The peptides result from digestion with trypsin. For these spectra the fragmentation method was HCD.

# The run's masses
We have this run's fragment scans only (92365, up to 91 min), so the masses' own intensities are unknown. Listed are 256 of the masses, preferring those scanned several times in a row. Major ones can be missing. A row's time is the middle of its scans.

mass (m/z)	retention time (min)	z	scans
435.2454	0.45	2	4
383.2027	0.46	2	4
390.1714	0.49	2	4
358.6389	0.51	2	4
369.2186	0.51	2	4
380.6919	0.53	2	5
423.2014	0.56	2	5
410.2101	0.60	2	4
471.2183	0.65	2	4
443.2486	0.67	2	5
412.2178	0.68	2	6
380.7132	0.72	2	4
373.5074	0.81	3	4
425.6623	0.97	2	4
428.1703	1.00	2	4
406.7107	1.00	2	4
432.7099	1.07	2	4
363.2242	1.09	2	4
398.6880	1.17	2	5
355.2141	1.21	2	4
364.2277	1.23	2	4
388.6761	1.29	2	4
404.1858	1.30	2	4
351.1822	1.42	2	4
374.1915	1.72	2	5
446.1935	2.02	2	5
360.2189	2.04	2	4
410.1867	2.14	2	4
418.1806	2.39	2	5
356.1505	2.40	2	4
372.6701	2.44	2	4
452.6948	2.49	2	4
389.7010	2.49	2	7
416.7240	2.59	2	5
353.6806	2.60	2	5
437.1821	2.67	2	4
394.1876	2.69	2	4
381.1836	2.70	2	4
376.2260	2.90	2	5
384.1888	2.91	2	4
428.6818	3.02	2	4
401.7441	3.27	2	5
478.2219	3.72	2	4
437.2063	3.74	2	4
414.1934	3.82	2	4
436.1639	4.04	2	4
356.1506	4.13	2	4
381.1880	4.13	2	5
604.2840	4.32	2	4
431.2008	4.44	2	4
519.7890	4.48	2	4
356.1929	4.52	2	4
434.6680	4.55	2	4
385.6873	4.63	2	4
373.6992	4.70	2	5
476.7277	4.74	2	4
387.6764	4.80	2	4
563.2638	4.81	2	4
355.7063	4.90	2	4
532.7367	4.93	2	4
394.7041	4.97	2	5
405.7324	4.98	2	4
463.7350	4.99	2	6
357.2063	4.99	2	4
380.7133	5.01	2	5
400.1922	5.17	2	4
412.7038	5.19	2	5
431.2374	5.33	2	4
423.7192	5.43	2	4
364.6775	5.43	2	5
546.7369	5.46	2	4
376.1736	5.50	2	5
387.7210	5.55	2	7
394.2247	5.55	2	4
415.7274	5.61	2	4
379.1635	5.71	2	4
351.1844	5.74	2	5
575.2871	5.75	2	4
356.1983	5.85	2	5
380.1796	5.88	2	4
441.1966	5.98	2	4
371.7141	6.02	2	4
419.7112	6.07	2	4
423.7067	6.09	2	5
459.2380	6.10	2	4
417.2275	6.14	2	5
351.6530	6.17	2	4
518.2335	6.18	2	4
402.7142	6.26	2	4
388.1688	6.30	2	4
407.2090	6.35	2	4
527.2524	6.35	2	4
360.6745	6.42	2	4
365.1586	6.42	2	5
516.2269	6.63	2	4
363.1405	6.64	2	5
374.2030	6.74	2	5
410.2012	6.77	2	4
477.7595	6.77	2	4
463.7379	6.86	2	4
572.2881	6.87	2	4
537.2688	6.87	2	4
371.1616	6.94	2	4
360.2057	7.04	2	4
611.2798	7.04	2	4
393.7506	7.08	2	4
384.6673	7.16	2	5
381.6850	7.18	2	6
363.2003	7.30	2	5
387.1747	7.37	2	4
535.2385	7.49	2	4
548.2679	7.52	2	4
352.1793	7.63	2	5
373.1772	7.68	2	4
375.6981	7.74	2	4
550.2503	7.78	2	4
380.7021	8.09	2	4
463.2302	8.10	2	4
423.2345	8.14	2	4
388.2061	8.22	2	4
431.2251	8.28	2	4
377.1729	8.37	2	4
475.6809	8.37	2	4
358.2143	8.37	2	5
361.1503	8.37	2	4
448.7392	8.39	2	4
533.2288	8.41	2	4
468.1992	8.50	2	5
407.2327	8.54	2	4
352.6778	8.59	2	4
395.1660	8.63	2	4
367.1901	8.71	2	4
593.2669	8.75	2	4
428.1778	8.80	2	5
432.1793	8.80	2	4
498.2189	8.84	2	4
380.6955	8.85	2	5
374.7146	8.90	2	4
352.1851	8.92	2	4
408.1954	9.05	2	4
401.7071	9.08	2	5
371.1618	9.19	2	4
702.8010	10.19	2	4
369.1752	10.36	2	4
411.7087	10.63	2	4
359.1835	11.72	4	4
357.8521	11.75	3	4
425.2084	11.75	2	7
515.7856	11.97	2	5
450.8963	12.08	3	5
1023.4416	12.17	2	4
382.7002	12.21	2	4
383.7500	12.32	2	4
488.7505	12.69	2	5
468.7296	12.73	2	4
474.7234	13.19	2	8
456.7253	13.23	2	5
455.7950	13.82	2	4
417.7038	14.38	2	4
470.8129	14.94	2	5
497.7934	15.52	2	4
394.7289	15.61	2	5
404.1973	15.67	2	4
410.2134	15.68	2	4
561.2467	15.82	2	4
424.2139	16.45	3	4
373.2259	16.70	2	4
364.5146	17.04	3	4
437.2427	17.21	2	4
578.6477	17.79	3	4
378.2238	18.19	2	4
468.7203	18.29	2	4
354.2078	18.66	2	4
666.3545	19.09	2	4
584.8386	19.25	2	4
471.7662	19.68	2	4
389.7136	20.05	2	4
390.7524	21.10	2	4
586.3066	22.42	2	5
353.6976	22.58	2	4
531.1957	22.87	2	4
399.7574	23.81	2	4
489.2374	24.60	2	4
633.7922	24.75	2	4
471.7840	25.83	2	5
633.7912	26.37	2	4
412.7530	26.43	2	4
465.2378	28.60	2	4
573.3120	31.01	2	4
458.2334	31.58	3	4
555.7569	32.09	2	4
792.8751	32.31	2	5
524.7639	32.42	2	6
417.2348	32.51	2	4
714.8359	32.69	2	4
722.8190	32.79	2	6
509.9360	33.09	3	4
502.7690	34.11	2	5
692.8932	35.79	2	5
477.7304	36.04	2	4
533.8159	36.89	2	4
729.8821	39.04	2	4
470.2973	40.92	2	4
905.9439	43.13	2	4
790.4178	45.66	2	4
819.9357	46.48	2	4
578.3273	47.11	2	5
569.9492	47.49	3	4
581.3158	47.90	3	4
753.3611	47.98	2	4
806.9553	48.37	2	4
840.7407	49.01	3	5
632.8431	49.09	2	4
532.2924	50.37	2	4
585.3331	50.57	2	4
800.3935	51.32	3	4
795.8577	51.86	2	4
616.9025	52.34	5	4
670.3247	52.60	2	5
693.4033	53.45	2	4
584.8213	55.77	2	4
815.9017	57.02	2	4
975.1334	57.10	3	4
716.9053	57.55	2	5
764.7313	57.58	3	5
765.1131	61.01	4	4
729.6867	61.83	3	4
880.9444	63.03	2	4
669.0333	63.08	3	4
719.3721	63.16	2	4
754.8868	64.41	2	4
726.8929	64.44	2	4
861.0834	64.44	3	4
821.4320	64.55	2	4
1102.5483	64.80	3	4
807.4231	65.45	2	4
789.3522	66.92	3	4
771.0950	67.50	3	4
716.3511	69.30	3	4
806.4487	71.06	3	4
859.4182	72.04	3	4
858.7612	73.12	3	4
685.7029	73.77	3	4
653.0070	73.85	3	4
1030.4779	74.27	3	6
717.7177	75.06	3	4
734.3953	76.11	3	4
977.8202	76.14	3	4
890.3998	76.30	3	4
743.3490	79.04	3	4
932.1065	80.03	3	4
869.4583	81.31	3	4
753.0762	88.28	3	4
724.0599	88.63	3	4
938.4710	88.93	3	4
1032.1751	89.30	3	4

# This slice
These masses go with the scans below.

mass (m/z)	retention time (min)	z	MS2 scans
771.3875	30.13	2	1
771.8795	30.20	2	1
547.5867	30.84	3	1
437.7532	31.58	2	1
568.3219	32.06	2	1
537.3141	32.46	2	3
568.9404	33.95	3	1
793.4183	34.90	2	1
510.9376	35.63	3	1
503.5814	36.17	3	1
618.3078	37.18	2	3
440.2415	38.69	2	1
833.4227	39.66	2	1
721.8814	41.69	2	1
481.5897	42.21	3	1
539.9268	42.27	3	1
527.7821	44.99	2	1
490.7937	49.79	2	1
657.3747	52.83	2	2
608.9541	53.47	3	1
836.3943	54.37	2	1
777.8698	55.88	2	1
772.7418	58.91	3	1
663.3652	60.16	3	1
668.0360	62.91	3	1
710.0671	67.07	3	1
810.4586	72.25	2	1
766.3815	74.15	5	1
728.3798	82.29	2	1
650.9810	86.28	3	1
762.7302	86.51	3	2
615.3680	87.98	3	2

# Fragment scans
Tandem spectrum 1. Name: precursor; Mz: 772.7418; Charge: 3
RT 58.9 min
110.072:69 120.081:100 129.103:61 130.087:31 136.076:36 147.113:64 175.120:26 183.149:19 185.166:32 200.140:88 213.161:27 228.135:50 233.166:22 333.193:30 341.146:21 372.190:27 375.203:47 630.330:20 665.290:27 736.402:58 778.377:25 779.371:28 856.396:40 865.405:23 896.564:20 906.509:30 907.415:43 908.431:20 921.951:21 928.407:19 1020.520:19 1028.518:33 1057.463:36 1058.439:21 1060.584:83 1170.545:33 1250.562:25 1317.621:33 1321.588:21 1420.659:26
Matched peaks: 110.072 imm(H) | 129.103 y1-H2O+ | 130.087 y1-NH3+ | 136.076 imm(Y) | 147.113 y1+ | 665.290 b5+ | 778.377 b6+ | 779.371 b13++ | 856.396 b15-H2O++ | 865.405 b15++ | 896.564 y8+ | 907.415 b7+ | 921.951 b16++ | 1020.520 b8+ | 1250.562 b10+ | 1321.588 b11+ | 1420.659 b12+
Possible identities:
1. RYTEDIELDDAVHTAILTLK - 99%

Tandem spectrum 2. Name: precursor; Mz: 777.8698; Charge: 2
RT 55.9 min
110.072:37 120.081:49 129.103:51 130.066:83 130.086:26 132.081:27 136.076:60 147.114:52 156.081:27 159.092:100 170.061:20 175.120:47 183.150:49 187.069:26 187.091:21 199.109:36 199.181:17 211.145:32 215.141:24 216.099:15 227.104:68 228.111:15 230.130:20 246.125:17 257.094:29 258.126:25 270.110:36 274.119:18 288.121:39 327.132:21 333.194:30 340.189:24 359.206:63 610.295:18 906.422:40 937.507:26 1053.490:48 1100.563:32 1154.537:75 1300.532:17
Matched peaks: 120.081 imm(F) | 175.120 y1+ | 187.069 b2+ | 270.110 b3-H2O+ | 288.121 b3+ | 359.206 y3+ | 906.422 y8+ | 1053.490 y9+ | 1154.537 y10+
Possible identities:
1. GETITFEGMMVPSR - 99%

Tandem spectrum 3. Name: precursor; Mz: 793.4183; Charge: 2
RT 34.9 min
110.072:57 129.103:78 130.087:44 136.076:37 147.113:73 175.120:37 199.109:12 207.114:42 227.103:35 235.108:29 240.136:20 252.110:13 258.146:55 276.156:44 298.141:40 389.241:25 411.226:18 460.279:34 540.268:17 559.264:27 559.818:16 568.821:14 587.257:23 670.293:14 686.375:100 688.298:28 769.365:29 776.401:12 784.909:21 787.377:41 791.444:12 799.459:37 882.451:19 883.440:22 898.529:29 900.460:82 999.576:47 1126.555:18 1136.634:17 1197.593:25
Matched peaks: 110.072 imm(H) | 129.103 y1-H2O+ | 130.087 y1-NH3+ | 136.076 imm(Y) | 147.113 y1+ | 199.109 internal PE-CO | 207.114 a2+ | 227.103 internal PE | 235.108 b2+ | 252.110 internal NH | 258.146 y2-H2O+ | 276.156 y2+ | 298.141 internal PEA | 389.241 y3+ | 411.226 internal LPEA | 460.279 y4+ | 540.268 internal PEALE | 559.264 a5+ | 559.818 y10-H2O++ | 568.821 y10++ | 587.257 b5+ | 670.293 b6-H2O+ | 686.375 y6+ | 769.365 b7-H2O+ | 784.909 precursor-NH3++ | 787.377 b7+ | 799.459 y7+ | 882.451 b8-H2O+ | 883.440 b8-NH3+ | 898.529 y8+ | 900.460 b8+ | 999.576 y9+ | 1126.555 b10+ | 1136.634 y10+ | 1197.593 b11+
Possible identities:
1. AYTNHTVLPEALEK - 99%

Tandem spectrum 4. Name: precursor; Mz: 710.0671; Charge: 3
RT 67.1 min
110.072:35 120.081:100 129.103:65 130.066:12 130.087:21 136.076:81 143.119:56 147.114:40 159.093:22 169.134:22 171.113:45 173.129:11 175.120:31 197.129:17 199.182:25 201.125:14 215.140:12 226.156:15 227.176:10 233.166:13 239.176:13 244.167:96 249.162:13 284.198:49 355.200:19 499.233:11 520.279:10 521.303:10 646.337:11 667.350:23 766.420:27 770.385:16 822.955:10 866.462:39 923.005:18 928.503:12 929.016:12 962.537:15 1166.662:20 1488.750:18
Matched peaks: 120.081 imm(F) | 129.103 y1-H2O+ | 130.087 y1-NH3+ | 143.119 a2+ | 147.114 y1+ | 169.134 internal PV-CO | 171.113 b2+ | 173.129 internal LS-CO | 197.129 internal PV | 199.182 internal LL-CO | 201.125 internal LS | 226.156 y2-H2O+ | 227.176 internal LL | 244.167 y2+ | 284.198 b3+ | 355.200 y3-H2O+ | 520.279 y4+ | 667.350 y5+ | 766.420 y6+ | 822.955 y14++ | 866.462 y15++ | 923.005 y16++ | 962.537 y8+ | 1166.662 b11+
Possible identities:
1. GLLLSSIRDPNPVVFFEPK - 99%

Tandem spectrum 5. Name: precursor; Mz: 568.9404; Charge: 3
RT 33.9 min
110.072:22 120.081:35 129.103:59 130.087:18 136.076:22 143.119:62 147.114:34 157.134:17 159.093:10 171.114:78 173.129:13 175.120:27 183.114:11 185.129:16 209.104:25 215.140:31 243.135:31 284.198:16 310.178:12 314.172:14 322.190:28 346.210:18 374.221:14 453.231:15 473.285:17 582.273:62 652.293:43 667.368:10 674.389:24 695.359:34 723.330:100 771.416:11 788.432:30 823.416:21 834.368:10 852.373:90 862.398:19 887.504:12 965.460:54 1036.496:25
Matched peaks: 110.072 imm(H) | 129.103 a2+ | 136.076 imm(Y) | 159.093 imm(W) | 175.120 y1+ | 862.398 y7+
Possible identities:
1. VGSIGDNSLGGWHSYR - 60%

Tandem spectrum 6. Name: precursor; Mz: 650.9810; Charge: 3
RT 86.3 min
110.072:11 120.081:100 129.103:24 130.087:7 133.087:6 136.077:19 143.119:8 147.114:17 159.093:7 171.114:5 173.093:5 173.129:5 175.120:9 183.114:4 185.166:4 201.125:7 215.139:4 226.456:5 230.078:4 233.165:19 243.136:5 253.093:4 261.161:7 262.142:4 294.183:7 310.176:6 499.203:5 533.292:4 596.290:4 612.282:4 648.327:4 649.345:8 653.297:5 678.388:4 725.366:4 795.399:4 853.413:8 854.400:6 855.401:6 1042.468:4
Matched peaks: nothing assigned
Possible identities: no peptide assigned

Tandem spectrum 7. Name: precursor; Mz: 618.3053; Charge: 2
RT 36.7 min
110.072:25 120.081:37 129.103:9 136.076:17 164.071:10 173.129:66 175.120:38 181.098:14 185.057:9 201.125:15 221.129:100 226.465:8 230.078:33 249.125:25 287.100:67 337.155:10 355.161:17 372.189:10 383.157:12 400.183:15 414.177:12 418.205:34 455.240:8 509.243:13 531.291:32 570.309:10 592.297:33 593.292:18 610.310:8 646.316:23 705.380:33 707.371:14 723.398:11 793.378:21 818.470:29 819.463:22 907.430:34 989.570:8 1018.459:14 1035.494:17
Matched peaks: 120.081 imm(F) | 173.129 a2+ | 175.120 y1+ | 201.125 b2+ | 418.205 y4+ | 509.243 y9-H2O++ | 531.291 y5+ | 646.316 y6+ | 793.378 y7+ | 907.430 y8+ | 1018.459 y9-NH3+ | 1035.494 y9+
Possible identities:
1. SLQNFDIGGER - 99%

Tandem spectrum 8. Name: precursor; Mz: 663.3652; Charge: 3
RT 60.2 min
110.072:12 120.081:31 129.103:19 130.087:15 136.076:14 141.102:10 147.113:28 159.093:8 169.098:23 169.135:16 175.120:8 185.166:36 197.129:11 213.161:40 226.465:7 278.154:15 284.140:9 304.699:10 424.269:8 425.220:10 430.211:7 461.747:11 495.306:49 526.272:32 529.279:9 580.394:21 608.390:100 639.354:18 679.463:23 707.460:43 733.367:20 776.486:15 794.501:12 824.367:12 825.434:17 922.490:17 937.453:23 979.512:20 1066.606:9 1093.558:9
Matched peaks: 120.081 imm(F) | 129.103 y1-H2O+ | 130.087 y1-NH3+ | 141.102 internal PA-CO | 147.113 y1+ | 159.093 imm(W) | 169.098 internal PA | 185.166 internal LV-CO | 213.161 internal LV | 278.154 y2+ | 284.140 internal PW | 304.699 b6++ | 424.269 b4+ | 425.220 y3+ | 461.747 y7++ | 495.306 b5+ | 526.272 y4+ | 580.394 a6+ | 608.390 b6+ | 639.354 y5+ | 679.463 a7+ | 707.460 b7+ | 776.486 b8-H2O+ | 825.434 y6+ | 922.490 y7+ | 979.512 y8+ | 1066.606 b11+ | 1093.558 y9+
Possible identities:
1. RPAVALVSTNGPWITFMK - 99%

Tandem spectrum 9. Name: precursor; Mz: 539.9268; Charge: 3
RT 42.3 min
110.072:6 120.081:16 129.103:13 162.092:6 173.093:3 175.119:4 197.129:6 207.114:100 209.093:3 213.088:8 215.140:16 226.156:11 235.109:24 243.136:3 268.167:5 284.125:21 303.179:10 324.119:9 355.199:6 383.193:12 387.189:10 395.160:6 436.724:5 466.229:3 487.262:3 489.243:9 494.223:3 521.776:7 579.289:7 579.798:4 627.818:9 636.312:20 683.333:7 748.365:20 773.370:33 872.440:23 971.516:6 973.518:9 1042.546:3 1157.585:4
Matched peaks: 110.072 imm(H) | 120.081 imm(F) | 175.119 y1+ | 207.114 a2+ | 213.088 internal PD | 235.109 b2+ | 284.125 internal PDA | 303.179 y2+ | 383.193 internal PDAV | 387.189 y6++ | 436.724 y7++ | 489.243 y4+ | 521.776 y9++ | 579.289 y10++ | 627.818 y11++ | 636.312 y5+ | 683.333 y12-H2O++ | 773.370 y6+ | 872.440 y7+ | 971.516 y8+ | 1042.546 y9+
Possible identities:
1. SFEPDAVVHFGEQR - 99%

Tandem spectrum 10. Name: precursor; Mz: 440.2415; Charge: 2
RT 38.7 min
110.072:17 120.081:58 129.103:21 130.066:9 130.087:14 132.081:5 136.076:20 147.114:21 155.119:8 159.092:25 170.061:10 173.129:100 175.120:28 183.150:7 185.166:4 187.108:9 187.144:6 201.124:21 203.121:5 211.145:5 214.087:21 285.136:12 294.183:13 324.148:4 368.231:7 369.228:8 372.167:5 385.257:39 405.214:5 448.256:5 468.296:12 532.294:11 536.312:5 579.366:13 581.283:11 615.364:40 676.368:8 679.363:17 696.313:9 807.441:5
Matched peaks: 120.081 imm(F) | 173.129 a2+ | 175.120 y1+ | 183.150 internal PL-CO | 201.124 b2+ | 211.145 internal PL | 368.231 y3-NH3+ | 385.257 y3+ | 468.296 y4-CH4SO+ | 532.294 y4+ | 615.364 y5-CH4SO+ | 679.363 y5+
Possible identities:
1. SLFM[+15.9949]PLR - 95%

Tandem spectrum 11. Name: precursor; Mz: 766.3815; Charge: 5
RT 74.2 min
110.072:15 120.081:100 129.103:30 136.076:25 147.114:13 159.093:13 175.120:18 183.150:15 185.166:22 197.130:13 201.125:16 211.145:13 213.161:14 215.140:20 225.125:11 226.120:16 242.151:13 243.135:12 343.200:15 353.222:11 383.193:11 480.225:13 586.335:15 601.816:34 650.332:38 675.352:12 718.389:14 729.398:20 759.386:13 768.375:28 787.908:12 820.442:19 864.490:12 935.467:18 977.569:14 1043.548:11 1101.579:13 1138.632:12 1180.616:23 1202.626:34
Matched peaks: 110.072 imm(H) | 120.081 imm(F) | 136.076 imm(Y) | 175.120 y1+ | 185.166 a2+ | 213.161 b2+ | 1043.548 y19++ | 1180.616 y10+
Possible identities:
1. VIVEEYLEGEEASFFALVDGEHAIPLESAQDHKR - 60%

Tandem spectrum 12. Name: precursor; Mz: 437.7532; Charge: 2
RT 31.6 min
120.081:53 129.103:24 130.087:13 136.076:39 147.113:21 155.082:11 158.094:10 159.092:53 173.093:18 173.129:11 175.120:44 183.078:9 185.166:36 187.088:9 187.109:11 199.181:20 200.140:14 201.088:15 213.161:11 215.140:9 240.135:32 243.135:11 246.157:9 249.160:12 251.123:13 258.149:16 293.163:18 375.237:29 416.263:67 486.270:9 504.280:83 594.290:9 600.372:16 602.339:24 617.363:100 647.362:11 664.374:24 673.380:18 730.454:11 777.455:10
Matched peaks: 158.094 y1-NH3+ | 175.120 y1+ | 240.135 b3-H2O+ | 258.149 b3+ | 375.237 y3+ | 486.270 y4-H2O+ | 504.280 y4+ | 617.363 y5+ | 730.454 y6+
Possible identities:
1. GSIIELSR - 90%

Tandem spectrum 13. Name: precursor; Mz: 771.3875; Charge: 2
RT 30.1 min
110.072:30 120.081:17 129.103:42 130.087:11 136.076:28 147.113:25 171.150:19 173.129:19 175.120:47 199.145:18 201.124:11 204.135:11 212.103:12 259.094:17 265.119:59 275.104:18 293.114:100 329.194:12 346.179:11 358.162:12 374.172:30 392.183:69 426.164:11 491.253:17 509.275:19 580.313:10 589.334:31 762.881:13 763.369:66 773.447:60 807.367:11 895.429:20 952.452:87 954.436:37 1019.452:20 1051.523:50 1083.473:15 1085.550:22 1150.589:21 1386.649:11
Matched peaks: 129.103 y1-H2O+ | 130.087 y1-NH3+ | 136.076 imm(Y) | 147.113 y1+ | 171.150 internal VV-CO | 199.145 internal VV | 201.124 y2-NH3+ | 265.119 a2+ | 275.104 b2-H2O+ | 293.114 b2+ | 374.172 b3-H2O+ | 392.183 b3+ | 491.253 b4+ | 509.275 y5+ | 580.313 y6+ | 762.881 precursor-NH3++ | 763.369 y8-H2O+ | 895.429 y10+ | 952.452 y11+ | 1051.523 y12+ | 1150.589 y13+
Possible identities:
1. EYVVVGGGNSAGYAAK - 90%

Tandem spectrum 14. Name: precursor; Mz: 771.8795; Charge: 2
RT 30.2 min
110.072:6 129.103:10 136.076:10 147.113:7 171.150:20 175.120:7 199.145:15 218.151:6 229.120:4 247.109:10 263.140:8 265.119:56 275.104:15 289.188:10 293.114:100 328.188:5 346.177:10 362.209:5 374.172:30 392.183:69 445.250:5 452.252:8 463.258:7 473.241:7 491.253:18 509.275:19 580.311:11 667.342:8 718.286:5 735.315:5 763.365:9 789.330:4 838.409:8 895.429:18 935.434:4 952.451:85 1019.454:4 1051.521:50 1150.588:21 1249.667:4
Matched peaks: 129.103 y1-H2O+ | 136.076 imm(Y) | 147.113 y1+ | 171.150 internal VV-CO | 199.145 internal VV | 218.151 y2+ | 263.140 internal YV | 265.119 a2+ | 275.104 b2-H2O+ | 289.188 y3+ | 293.114 b2+ | 362.209 internal YVV | 374.172 b3-H2O+ | 392.183 b3+ | 452.252 y4+ | 463.258 a4+ | 473.241 b4-H2O+ | 491.253 b4+ | 509.275 y5+ | 580.311 y6+ | 667.342 y7+ | 838.409 y9+ | 895.429 y10+ | 935.434 y11-NH3+ | 952.451 y11+ | 1051.521 y12+ | 1150.588 y13+ | 1249.667 y14+
Possible identities:
1. EYVVVGGGNSAGYAAK with an M+1 precursor - 90%

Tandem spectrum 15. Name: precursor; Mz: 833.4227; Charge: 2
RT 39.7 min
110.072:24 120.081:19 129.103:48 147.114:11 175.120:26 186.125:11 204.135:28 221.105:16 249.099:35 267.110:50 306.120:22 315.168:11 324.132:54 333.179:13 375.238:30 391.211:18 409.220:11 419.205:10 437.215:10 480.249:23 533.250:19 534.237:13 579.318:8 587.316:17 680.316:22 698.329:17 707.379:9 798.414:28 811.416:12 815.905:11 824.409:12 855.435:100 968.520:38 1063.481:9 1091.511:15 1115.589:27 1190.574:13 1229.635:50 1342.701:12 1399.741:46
Matched peaks: 110.072 imm(H) | 120.081 imm(F) | 175.120 y1+ | 249.099 b2-H2O+ | 267.110 b2+ | 306.120 b3-H2O+ | 324.132 b3+ | 375.238 y3+ | 409.220 a4+ | 419.205 b4-H2O+ | 437.215 b4+ | 533.250 b5-H2O+ | 534.237 b5-NH3+ | 587.316 y5+ | 680.316 b6-H2O+ | 698.329 b6+ | 798.414 y7+ | 811.416 b7+ | 855.435 y8+ | 968.520 y9+ | 1115.589 y10+ | 1229.635 y11+ | 1399.741 y13+
Possible identities:
1. EHGINFIGPNPDSIR - 99%

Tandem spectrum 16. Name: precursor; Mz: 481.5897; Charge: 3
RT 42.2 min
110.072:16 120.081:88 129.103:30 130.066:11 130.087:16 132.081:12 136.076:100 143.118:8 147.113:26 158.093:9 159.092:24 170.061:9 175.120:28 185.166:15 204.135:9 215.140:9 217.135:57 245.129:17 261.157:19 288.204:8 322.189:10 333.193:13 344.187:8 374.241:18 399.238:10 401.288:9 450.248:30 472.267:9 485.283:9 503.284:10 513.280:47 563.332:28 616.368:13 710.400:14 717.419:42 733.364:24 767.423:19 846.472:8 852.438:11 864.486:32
Matched peaks: 120.081 imm(F) | 136.076 imm(Y) | 158.093 y1-NH3+ | 175.120 y1+ | 322.189 y2+ | 399.238 b3+ | 450.248 y3+ | 485.283 a4+ | 513.280 b4+ | 563.332 y4+ | 710.400 y5+ | 733.364 b6+ | 767.423 y6+
Possible identities:
1. RLENYGFIQFR - 50%
2. RLENYGFLQFR - 50%

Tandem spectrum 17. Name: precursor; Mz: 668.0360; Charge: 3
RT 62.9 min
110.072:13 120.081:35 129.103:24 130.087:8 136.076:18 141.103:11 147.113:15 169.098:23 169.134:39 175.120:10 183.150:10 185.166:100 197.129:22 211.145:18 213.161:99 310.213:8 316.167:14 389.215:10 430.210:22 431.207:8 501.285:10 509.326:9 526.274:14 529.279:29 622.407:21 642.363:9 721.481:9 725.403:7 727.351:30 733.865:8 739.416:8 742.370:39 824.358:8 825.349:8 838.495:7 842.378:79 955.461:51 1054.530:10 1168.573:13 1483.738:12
Matched peaks: 120.081 imm(F) | 129.103 y1-H2O+ | 130.087 y1-NH3+ | 147.113 y1+ | 509.326 b5+ | 526.274 y4+ | 622.407 b6+ | 721.481 b7+
Possible identities:
1. R[+14.0157]PAVALVSTNGPWITFMK - 35%

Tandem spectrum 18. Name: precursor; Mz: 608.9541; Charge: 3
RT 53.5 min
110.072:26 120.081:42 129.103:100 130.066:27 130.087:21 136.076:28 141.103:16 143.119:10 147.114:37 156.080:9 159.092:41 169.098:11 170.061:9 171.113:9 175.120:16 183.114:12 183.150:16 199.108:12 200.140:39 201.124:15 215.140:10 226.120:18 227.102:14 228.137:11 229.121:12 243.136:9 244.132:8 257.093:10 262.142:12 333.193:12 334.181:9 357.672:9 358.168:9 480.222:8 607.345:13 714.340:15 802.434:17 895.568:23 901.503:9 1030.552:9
Matched peaks: 110.072 imm(H) | 136.076 imm(Y) | 175.120 y1+ | 357.672 y6++ | 480.222 y4+ | 714.340 y6+
Possible identities:
1. PPPYPMDALEPHMSSR - 35%
2. KSEEMTGDNTNVQKDK with an M+1 precursor - 10%

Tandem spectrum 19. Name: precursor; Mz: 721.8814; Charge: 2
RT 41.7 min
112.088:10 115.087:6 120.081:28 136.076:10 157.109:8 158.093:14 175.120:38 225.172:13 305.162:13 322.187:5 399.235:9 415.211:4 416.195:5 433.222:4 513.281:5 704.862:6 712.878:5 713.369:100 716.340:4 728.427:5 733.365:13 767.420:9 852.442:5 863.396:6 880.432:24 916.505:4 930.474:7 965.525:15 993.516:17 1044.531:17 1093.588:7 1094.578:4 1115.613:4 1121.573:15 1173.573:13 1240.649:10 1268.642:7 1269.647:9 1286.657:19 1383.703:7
Matched peaks: 112.088 imm(R-NH3) | 120.081 imm(F) | 136.076 imm(Y) | 157.109 y1-H2O+ | 158.093 y1-NH3+ | 175.120 y1+ | 305.162 y2-NH3+ | 322.187 y2+ | 399.235 b3+ | 433.222 y3-NH3+ | 513.281 b4+ | 712.878 precursor-H2O++ | 713.369 precursor-NH3++ | 716.340 b6-NH3+ | 733.365 b6+ | 767.420 y6+ | 852.442 a7+ | 863.396 b7-NH3+ | 880.432 b7+ | 930.474 y7+ | 965.525 a8+ | 993.516 b8+ | 1044.531 y8+ | 1121.573 b9+ | 1173.573 y9+ | 1240.649 a10+ | 1268.642 b10+ | 1269.647 b10+ 13C | 1286.657 y10+
Possible identities:
1. RLENYGFIQFR - 50%
2. RLENYGFLQFR - 50%

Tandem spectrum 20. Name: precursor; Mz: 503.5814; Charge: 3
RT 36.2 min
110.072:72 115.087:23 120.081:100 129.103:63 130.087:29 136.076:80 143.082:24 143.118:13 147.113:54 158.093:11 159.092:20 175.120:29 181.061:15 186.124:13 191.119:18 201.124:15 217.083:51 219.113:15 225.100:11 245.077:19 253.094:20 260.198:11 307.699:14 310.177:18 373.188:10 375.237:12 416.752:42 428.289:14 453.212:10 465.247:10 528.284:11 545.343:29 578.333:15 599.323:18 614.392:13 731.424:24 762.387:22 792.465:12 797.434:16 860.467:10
Matched peaks: 110.072 imm(H) | 120.081 imm(F) | 129.103 y1-H2O+ | 130.087 y1-NH3+ | 147.113 y1+ | 159.092 imm(W) | 225.100 b2+ | 453.212 b4+
Possible identities:
1. SHDILHDPWFNK - 90%

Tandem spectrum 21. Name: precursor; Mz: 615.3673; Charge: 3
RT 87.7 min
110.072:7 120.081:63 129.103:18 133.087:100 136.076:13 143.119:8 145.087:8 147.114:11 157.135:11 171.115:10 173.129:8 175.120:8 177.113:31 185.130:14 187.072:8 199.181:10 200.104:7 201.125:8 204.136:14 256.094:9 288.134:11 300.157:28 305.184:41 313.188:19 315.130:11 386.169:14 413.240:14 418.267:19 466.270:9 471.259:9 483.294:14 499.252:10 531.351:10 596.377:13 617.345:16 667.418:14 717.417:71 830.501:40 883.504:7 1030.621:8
Matched peaks: 120.081 imm(F) | 129.103 y1-H2O+ | 143.119 internal LG-CO | 147.114 y1+ | 157.135 a2+ | 171.115 internal LG | 185.130 b2+ | 187.072 internal GE | 200.104 internal AQ | 201.125 y4-NH3++ | 204.136 y2+ | 300.157 internal IGE | 305.184 y3+ | 313.188 b3+ | 413.240 internal IIGE | 418.267 y4+ | 466.270 b5-NH3+ | 483.294 b5+ | 531.351 y5+ | 596.377 b6+ | 667.418 b7+ | 717.417 y7+ | 830.501 y8+ | 883.504 b9-H2O+ | 1030.621 y10+
Possible identities:
1. LAQLGIAFSIIGEIITGK - 99%

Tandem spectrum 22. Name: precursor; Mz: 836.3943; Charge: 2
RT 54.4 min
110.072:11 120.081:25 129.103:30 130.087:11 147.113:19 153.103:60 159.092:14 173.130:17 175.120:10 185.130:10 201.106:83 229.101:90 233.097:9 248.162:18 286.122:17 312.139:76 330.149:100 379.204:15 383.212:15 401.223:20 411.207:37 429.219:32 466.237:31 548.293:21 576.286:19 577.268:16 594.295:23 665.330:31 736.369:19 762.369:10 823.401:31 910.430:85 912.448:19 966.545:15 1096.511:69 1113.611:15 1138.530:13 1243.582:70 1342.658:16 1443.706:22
Matched peaks: 120.081 imm(F) | 129.103 y1-H2O+ | 130.087 y1-NH3+ | 147.113 y1+ | 159.092 imm(W) | 201.106 a2+ | 229.101 b2+ | 233.097 internal MT | 248.162 y2+ | 312.139 b3-H2O+ | 330.149 b3+ | 379.204 y3+ | 401.223 a4+ | 411.207 b4-H2O+ | 429.219 b4+ | 466.237 y4+ | 548.293 a5+ | 576.286 b5+ | 577.268 y5-NH3+ | 594.295 y5+ | 665.330 y6+ | 736.369 y7+ | 762.369 b6+ | 823.401 y8+ | 910.430 y9+ | 1096.511 y10+ | 1243.582 y11+ | 1342.658 y12+ | 1443.706 y13+
Possible identities:
1. PMTVFWSSAAQSMTK - 99%

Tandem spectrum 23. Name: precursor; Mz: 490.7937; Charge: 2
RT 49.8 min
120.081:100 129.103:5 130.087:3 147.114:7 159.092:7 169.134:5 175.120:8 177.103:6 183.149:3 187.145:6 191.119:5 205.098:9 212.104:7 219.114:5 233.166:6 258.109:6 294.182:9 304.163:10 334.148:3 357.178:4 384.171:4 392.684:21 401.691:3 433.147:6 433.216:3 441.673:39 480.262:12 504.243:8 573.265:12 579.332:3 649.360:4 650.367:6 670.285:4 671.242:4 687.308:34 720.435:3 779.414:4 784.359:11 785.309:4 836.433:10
Matched peaks: 120.081 imm(F) | 129.103 y1-H2O+ | 130.087 y1-NH3+ | 147.114 y1+ | 233.166 a2+ | 720.435 y6+
Possible identities:
1. FLPIYLSK - 90%

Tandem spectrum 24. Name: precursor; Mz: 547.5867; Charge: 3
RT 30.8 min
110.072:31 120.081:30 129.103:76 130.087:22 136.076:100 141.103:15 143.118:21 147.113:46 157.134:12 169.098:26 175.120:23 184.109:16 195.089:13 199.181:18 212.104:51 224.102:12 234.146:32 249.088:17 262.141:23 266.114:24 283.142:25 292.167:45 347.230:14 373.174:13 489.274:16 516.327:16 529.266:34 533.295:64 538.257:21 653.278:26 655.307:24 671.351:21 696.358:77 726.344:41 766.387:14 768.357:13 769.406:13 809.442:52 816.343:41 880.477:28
Matched peaks: 120.081 imm(F) | 129.103 y1-H2O+ | 130.087 y1-NH3+ | 136.076 imm(Y) | 147.113 y1+ | 169.098 b2-NH3+ | 262.141 y2+ | 283.142 internal GQP | 373.174 y3-H2O+ | 538.257 y4+ | 653.278 y5+ | 655.307 b6+ | 726.344 b7+ | 816.343 y6+
Possible identities:
1. KGQPEDAVYDFEDK - 99%

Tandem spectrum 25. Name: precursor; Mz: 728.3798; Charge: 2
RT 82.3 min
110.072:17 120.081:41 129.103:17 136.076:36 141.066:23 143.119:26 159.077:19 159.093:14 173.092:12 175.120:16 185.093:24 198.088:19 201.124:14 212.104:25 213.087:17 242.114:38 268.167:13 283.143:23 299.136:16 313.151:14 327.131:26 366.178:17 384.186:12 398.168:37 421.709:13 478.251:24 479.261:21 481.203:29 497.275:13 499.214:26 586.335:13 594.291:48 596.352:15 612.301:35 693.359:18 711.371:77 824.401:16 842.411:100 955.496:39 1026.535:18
Matched peaks: nothing assigned
Possible identities: no peptide assigned

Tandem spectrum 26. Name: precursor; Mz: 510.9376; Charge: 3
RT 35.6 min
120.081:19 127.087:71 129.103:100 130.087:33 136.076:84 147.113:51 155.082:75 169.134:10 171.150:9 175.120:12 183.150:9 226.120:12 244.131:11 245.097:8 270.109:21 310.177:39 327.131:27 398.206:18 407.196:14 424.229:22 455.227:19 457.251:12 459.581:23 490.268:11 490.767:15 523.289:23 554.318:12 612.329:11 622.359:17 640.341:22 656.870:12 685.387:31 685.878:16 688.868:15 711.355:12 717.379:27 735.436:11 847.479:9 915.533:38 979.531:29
Matched peaks: 127.087 a2+ | 129.103 y1-H2O+ | 130.087 y1-NH3+ | 136.076 imm(Y) | 147.113 y1+ | 155.082 b2+ | 244.131 internal DK | 245.097 internal PM[+15.9949] | 270.109 internal PGD | 310.177 y2+ | 327.131 internal GPGD | 398.206 internal PGDK | 407.196 y3-NH3+ | 455.227 b9++ | 457.251 internal PM[+15.9949]IV | 459.581 y12+++ | 490.268 y8++ | 523.289 y4+ | 554.318 y9++ | 622.359 y5+ | 640.341 y11++ | 656.870 y12-CH4SO++ | 688.868 y12++ | 717.379 y13++ | 735.436 y6+ | 915.533 y8-CH4SO+ | 979.531 y8+
Possible identities:
1. PGPGDKPM[+15.9949]IVVNYK - 95%
2. PGPGDKP[+15.9949]MIVVNYK - 5%

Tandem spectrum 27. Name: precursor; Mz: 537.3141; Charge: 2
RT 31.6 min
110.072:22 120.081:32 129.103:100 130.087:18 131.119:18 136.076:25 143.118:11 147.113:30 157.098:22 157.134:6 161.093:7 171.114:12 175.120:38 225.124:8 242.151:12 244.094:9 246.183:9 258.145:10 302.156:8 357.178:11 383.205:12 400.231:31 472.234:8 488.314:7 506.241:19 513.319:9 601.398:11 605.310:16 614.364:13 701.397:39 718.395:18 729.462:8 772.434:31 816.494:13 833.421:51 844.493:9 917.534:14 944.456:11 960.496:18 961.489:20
Matched peaks: 129.103 a2+ | 130.087 y1-NH3+ | 147.113 y1+ | 157.098 b2+ | 246.183 y2+ | 258.145 b3+ | 400.231 y7-NH3++ | 488.314 y4+ | 601.398 y5+ | 729.462 y6+ | 816.494 y7+ | 917.534 y8+
Possible identities:
1. GVTSQIEIVK - 99%

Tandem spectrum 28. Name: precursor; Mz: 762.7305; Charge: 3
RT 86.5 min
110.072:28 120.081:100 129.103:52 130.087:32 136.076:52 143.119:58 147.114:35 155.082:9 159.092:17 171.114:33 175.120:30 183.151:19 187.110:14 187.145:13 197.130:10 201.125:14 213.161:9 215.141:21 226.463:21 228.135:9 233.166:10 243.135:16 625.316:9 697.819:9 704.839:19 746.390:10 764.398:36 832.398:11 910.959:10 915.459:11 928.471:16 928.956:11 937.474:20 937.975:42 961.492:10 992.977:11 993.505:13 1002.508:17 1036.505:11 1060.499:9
Matched peaks: nothing assigned
Possible identities: no confident match

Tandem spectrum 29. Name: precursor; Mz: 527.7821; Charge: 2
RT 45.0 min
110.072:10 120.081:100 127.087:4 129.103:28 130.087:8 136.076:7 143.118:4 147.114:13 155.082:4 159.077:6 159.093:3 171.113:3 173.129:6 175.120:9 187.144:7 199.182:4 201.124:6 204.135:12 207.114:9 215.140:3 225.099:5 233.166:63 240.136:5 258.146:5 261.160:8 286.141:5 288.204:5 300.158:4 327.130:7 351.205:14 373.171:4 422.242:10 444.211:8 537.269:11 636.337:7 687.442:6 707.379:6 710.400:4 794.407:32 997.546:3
Matched peaks: 120.081 imm(F) | 129.103 y1-H2O+ | 130.087 y1-NH3+ | 143.118 internal AV-CO | 147.114 y1+ | 159.077 internal SA | 171.113 internal AV | 173.129 internal IS-CO | 201.124 internal IS | 204.135 y2+ | 233.166 a2+ | 240.136 internal SAV-H2O | 258.146 internal SAV | 261.160 b2+ | 286.141 internal AVD | 351.205 y3+ | 373.171 internal SAVD | 422.242 y4+ | 537.269 y5+ | 636.337 y6+ | 707.379 y7+ | 794.407 y8+
Possible identities:
1. FISAVDAFGK - 99%

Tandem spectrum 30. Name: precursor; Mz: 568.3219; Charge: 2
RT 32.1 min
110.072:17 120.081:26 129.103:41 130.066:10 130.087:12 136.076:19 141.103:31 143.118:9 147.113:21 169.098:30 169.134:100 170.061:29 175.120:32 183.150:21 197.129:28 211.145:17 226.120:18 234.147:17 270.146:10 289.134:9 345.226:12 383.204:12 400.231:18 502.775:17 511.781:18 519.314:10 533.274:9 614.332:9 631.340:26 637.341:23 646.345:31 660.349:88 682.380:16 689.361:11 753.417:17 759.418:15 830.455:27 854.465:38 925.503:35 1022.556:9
Matched peaks: 129.103 y1-H2O+ | 130.087 y1-NH3+ | 136.076 imm(Y) | 147.113 y1+ | 183.150 a2+ | 211.145 b2+ | 234.147 y2+ | 270.146 internal PAT | 502.775 y10-H2O++ | 511.781 y10++ | 519.314 y5+ | 682.380 y6+ | 753.417 y7+ | 854.465 y8+ | 925.503 y9+ | 1022.556 y10+
Possible identities:
1. LPATAYTALSK - 99%

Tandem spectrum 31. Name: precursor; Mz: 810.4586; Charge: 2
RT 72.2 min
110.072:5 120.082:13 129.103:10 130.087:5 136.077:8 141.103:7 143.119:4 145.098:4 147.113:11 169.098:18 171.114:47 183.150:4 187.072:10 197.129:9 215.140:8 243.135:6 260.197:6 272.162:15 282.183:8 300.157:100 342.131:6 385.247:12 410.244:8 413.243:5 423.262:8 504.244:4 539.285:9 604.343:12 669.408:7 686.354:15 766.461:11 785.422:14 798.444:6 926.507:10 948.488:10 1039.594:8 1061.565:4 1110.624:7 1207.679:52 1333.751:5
Matched peaks: 120.082 imm(F) | 129.103 y1-H2O+ | 130.087 y1-NH3+ | 136.077 imm(Y) | 141.103 internal PA-CO | 143.119 a2+ | 147.113 y1+ | 169.098 internal PA | 171.114 b2+ | 187.072 internal GE | 215.140 internal EI-CO | 243.135 internal EI | 260.197 y2+ | 272.162 a3+ | 282.183 internal IPA | 300.157 b3+ | 385.247 a4+ | 410.244 internal PAIQ | 413.243 b4+ | 423.262 y3+ | 504.244 internal QEFV | 539.285 internal PAIQE | 604.343 y10++ | 686.354 internal PAIQEF | 798.444 y6+ | 926.507 y7+ | 1039.594 y8+ | 1110.624 y9+ | 1207.679 y10+
Possible identities:
1. IGEIPAIQEFVYLK - 99%

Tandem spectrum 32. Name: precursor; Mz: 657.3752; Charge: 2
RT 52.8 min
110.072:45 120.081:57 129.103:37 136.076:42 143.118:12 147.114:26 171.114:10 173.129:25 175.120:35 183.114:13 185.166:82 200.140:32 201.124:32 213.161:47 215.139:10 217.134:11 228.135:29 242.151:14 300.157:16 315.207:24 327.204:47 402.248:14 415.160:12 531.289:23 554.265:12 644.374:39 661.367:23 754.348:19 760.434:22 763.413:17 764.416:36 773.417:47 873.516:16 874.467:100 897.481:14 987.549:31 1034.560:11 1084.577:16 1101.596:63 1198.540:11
Matched peaks: 175.120 y1+ | 185.166 a2+ | 200.140 internal LN-CO | 213.161 b2+ | 215.139 internal LT | 228.135 internal LN | 327.204 b3+ | 402.248 y3+ | 531.289 y4+ | 644.374 y5+ | 773.417 y6+ | 874.467 y7+ | 987.549 y8+ | 1101.596 y9+
Possible identities:
1. VLNLTEIELNR - 99%

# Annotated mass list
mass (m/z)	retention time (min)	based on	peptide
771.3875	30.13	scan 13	EYVVVGGGNSAGYAAK
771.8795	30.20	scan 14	EYVVVGGGNSAGYAAK with an M+1 precursor
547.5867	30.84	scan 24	KGQPEDAVYDFEDK
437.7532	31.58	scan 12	GSIIELSR
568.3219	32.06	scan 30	LPATAYTALSK
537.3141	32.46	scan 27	GVTSQIEIVK
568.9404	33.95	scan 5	VGSIGDNSLGGWHSYR (uncertain)
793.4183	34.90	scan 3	AYTNHTVLPEALEK
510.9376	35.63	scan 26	PGPGDKPM[+15.9949]IVVNYK (site uncertain)
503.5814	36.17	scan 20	SHDILHDPWFNK
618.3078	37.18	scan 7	SLQNFDIGGER
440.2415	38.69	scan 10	SLFM[+15.9949]PLR
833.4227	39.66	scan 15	EHGINFIGPNPDSIR
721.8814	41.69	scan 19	RLENYGFIQFR (I or L uncertain)
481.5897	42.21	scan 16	RLENYGFIQFR (I or L uncertain)
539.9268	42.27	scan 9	SFEPDAVVHFGEQR
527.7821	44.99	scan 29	FISAVDAFGK
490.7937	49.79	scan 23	FLPIYLSK
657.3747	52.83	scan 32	VLNLTEIELNR
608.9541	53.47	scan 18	PPPYPMDALEPHMSSR (only a guess)
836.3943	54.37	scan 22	PMTVFWSSAAQSMTK
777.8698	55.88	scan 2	GETITFEGMMVPSR
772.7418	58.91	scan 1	RYTEDIELDDAVHTAILTLK
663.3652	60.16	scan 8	RPAVALVSTNGPWITFMK
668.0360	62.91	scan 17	R[+14.0157]PAVALVSTNGPWITFMK (only a guess)
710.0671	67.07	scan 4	GLLLSSIRDPNPVVFFEPK
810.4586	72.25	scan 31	IGEIPAIQEFVYLK
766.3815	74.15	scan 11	VIVEEYLEGEEASFFALVDGEHAIPLESAQDHKR (uncertain)
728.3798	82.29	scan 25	unlabelled
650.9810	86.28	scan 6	unlabelled
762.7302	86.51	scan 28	unlabelled
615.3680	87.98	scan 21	LAQLGIAFSIIGEIITGK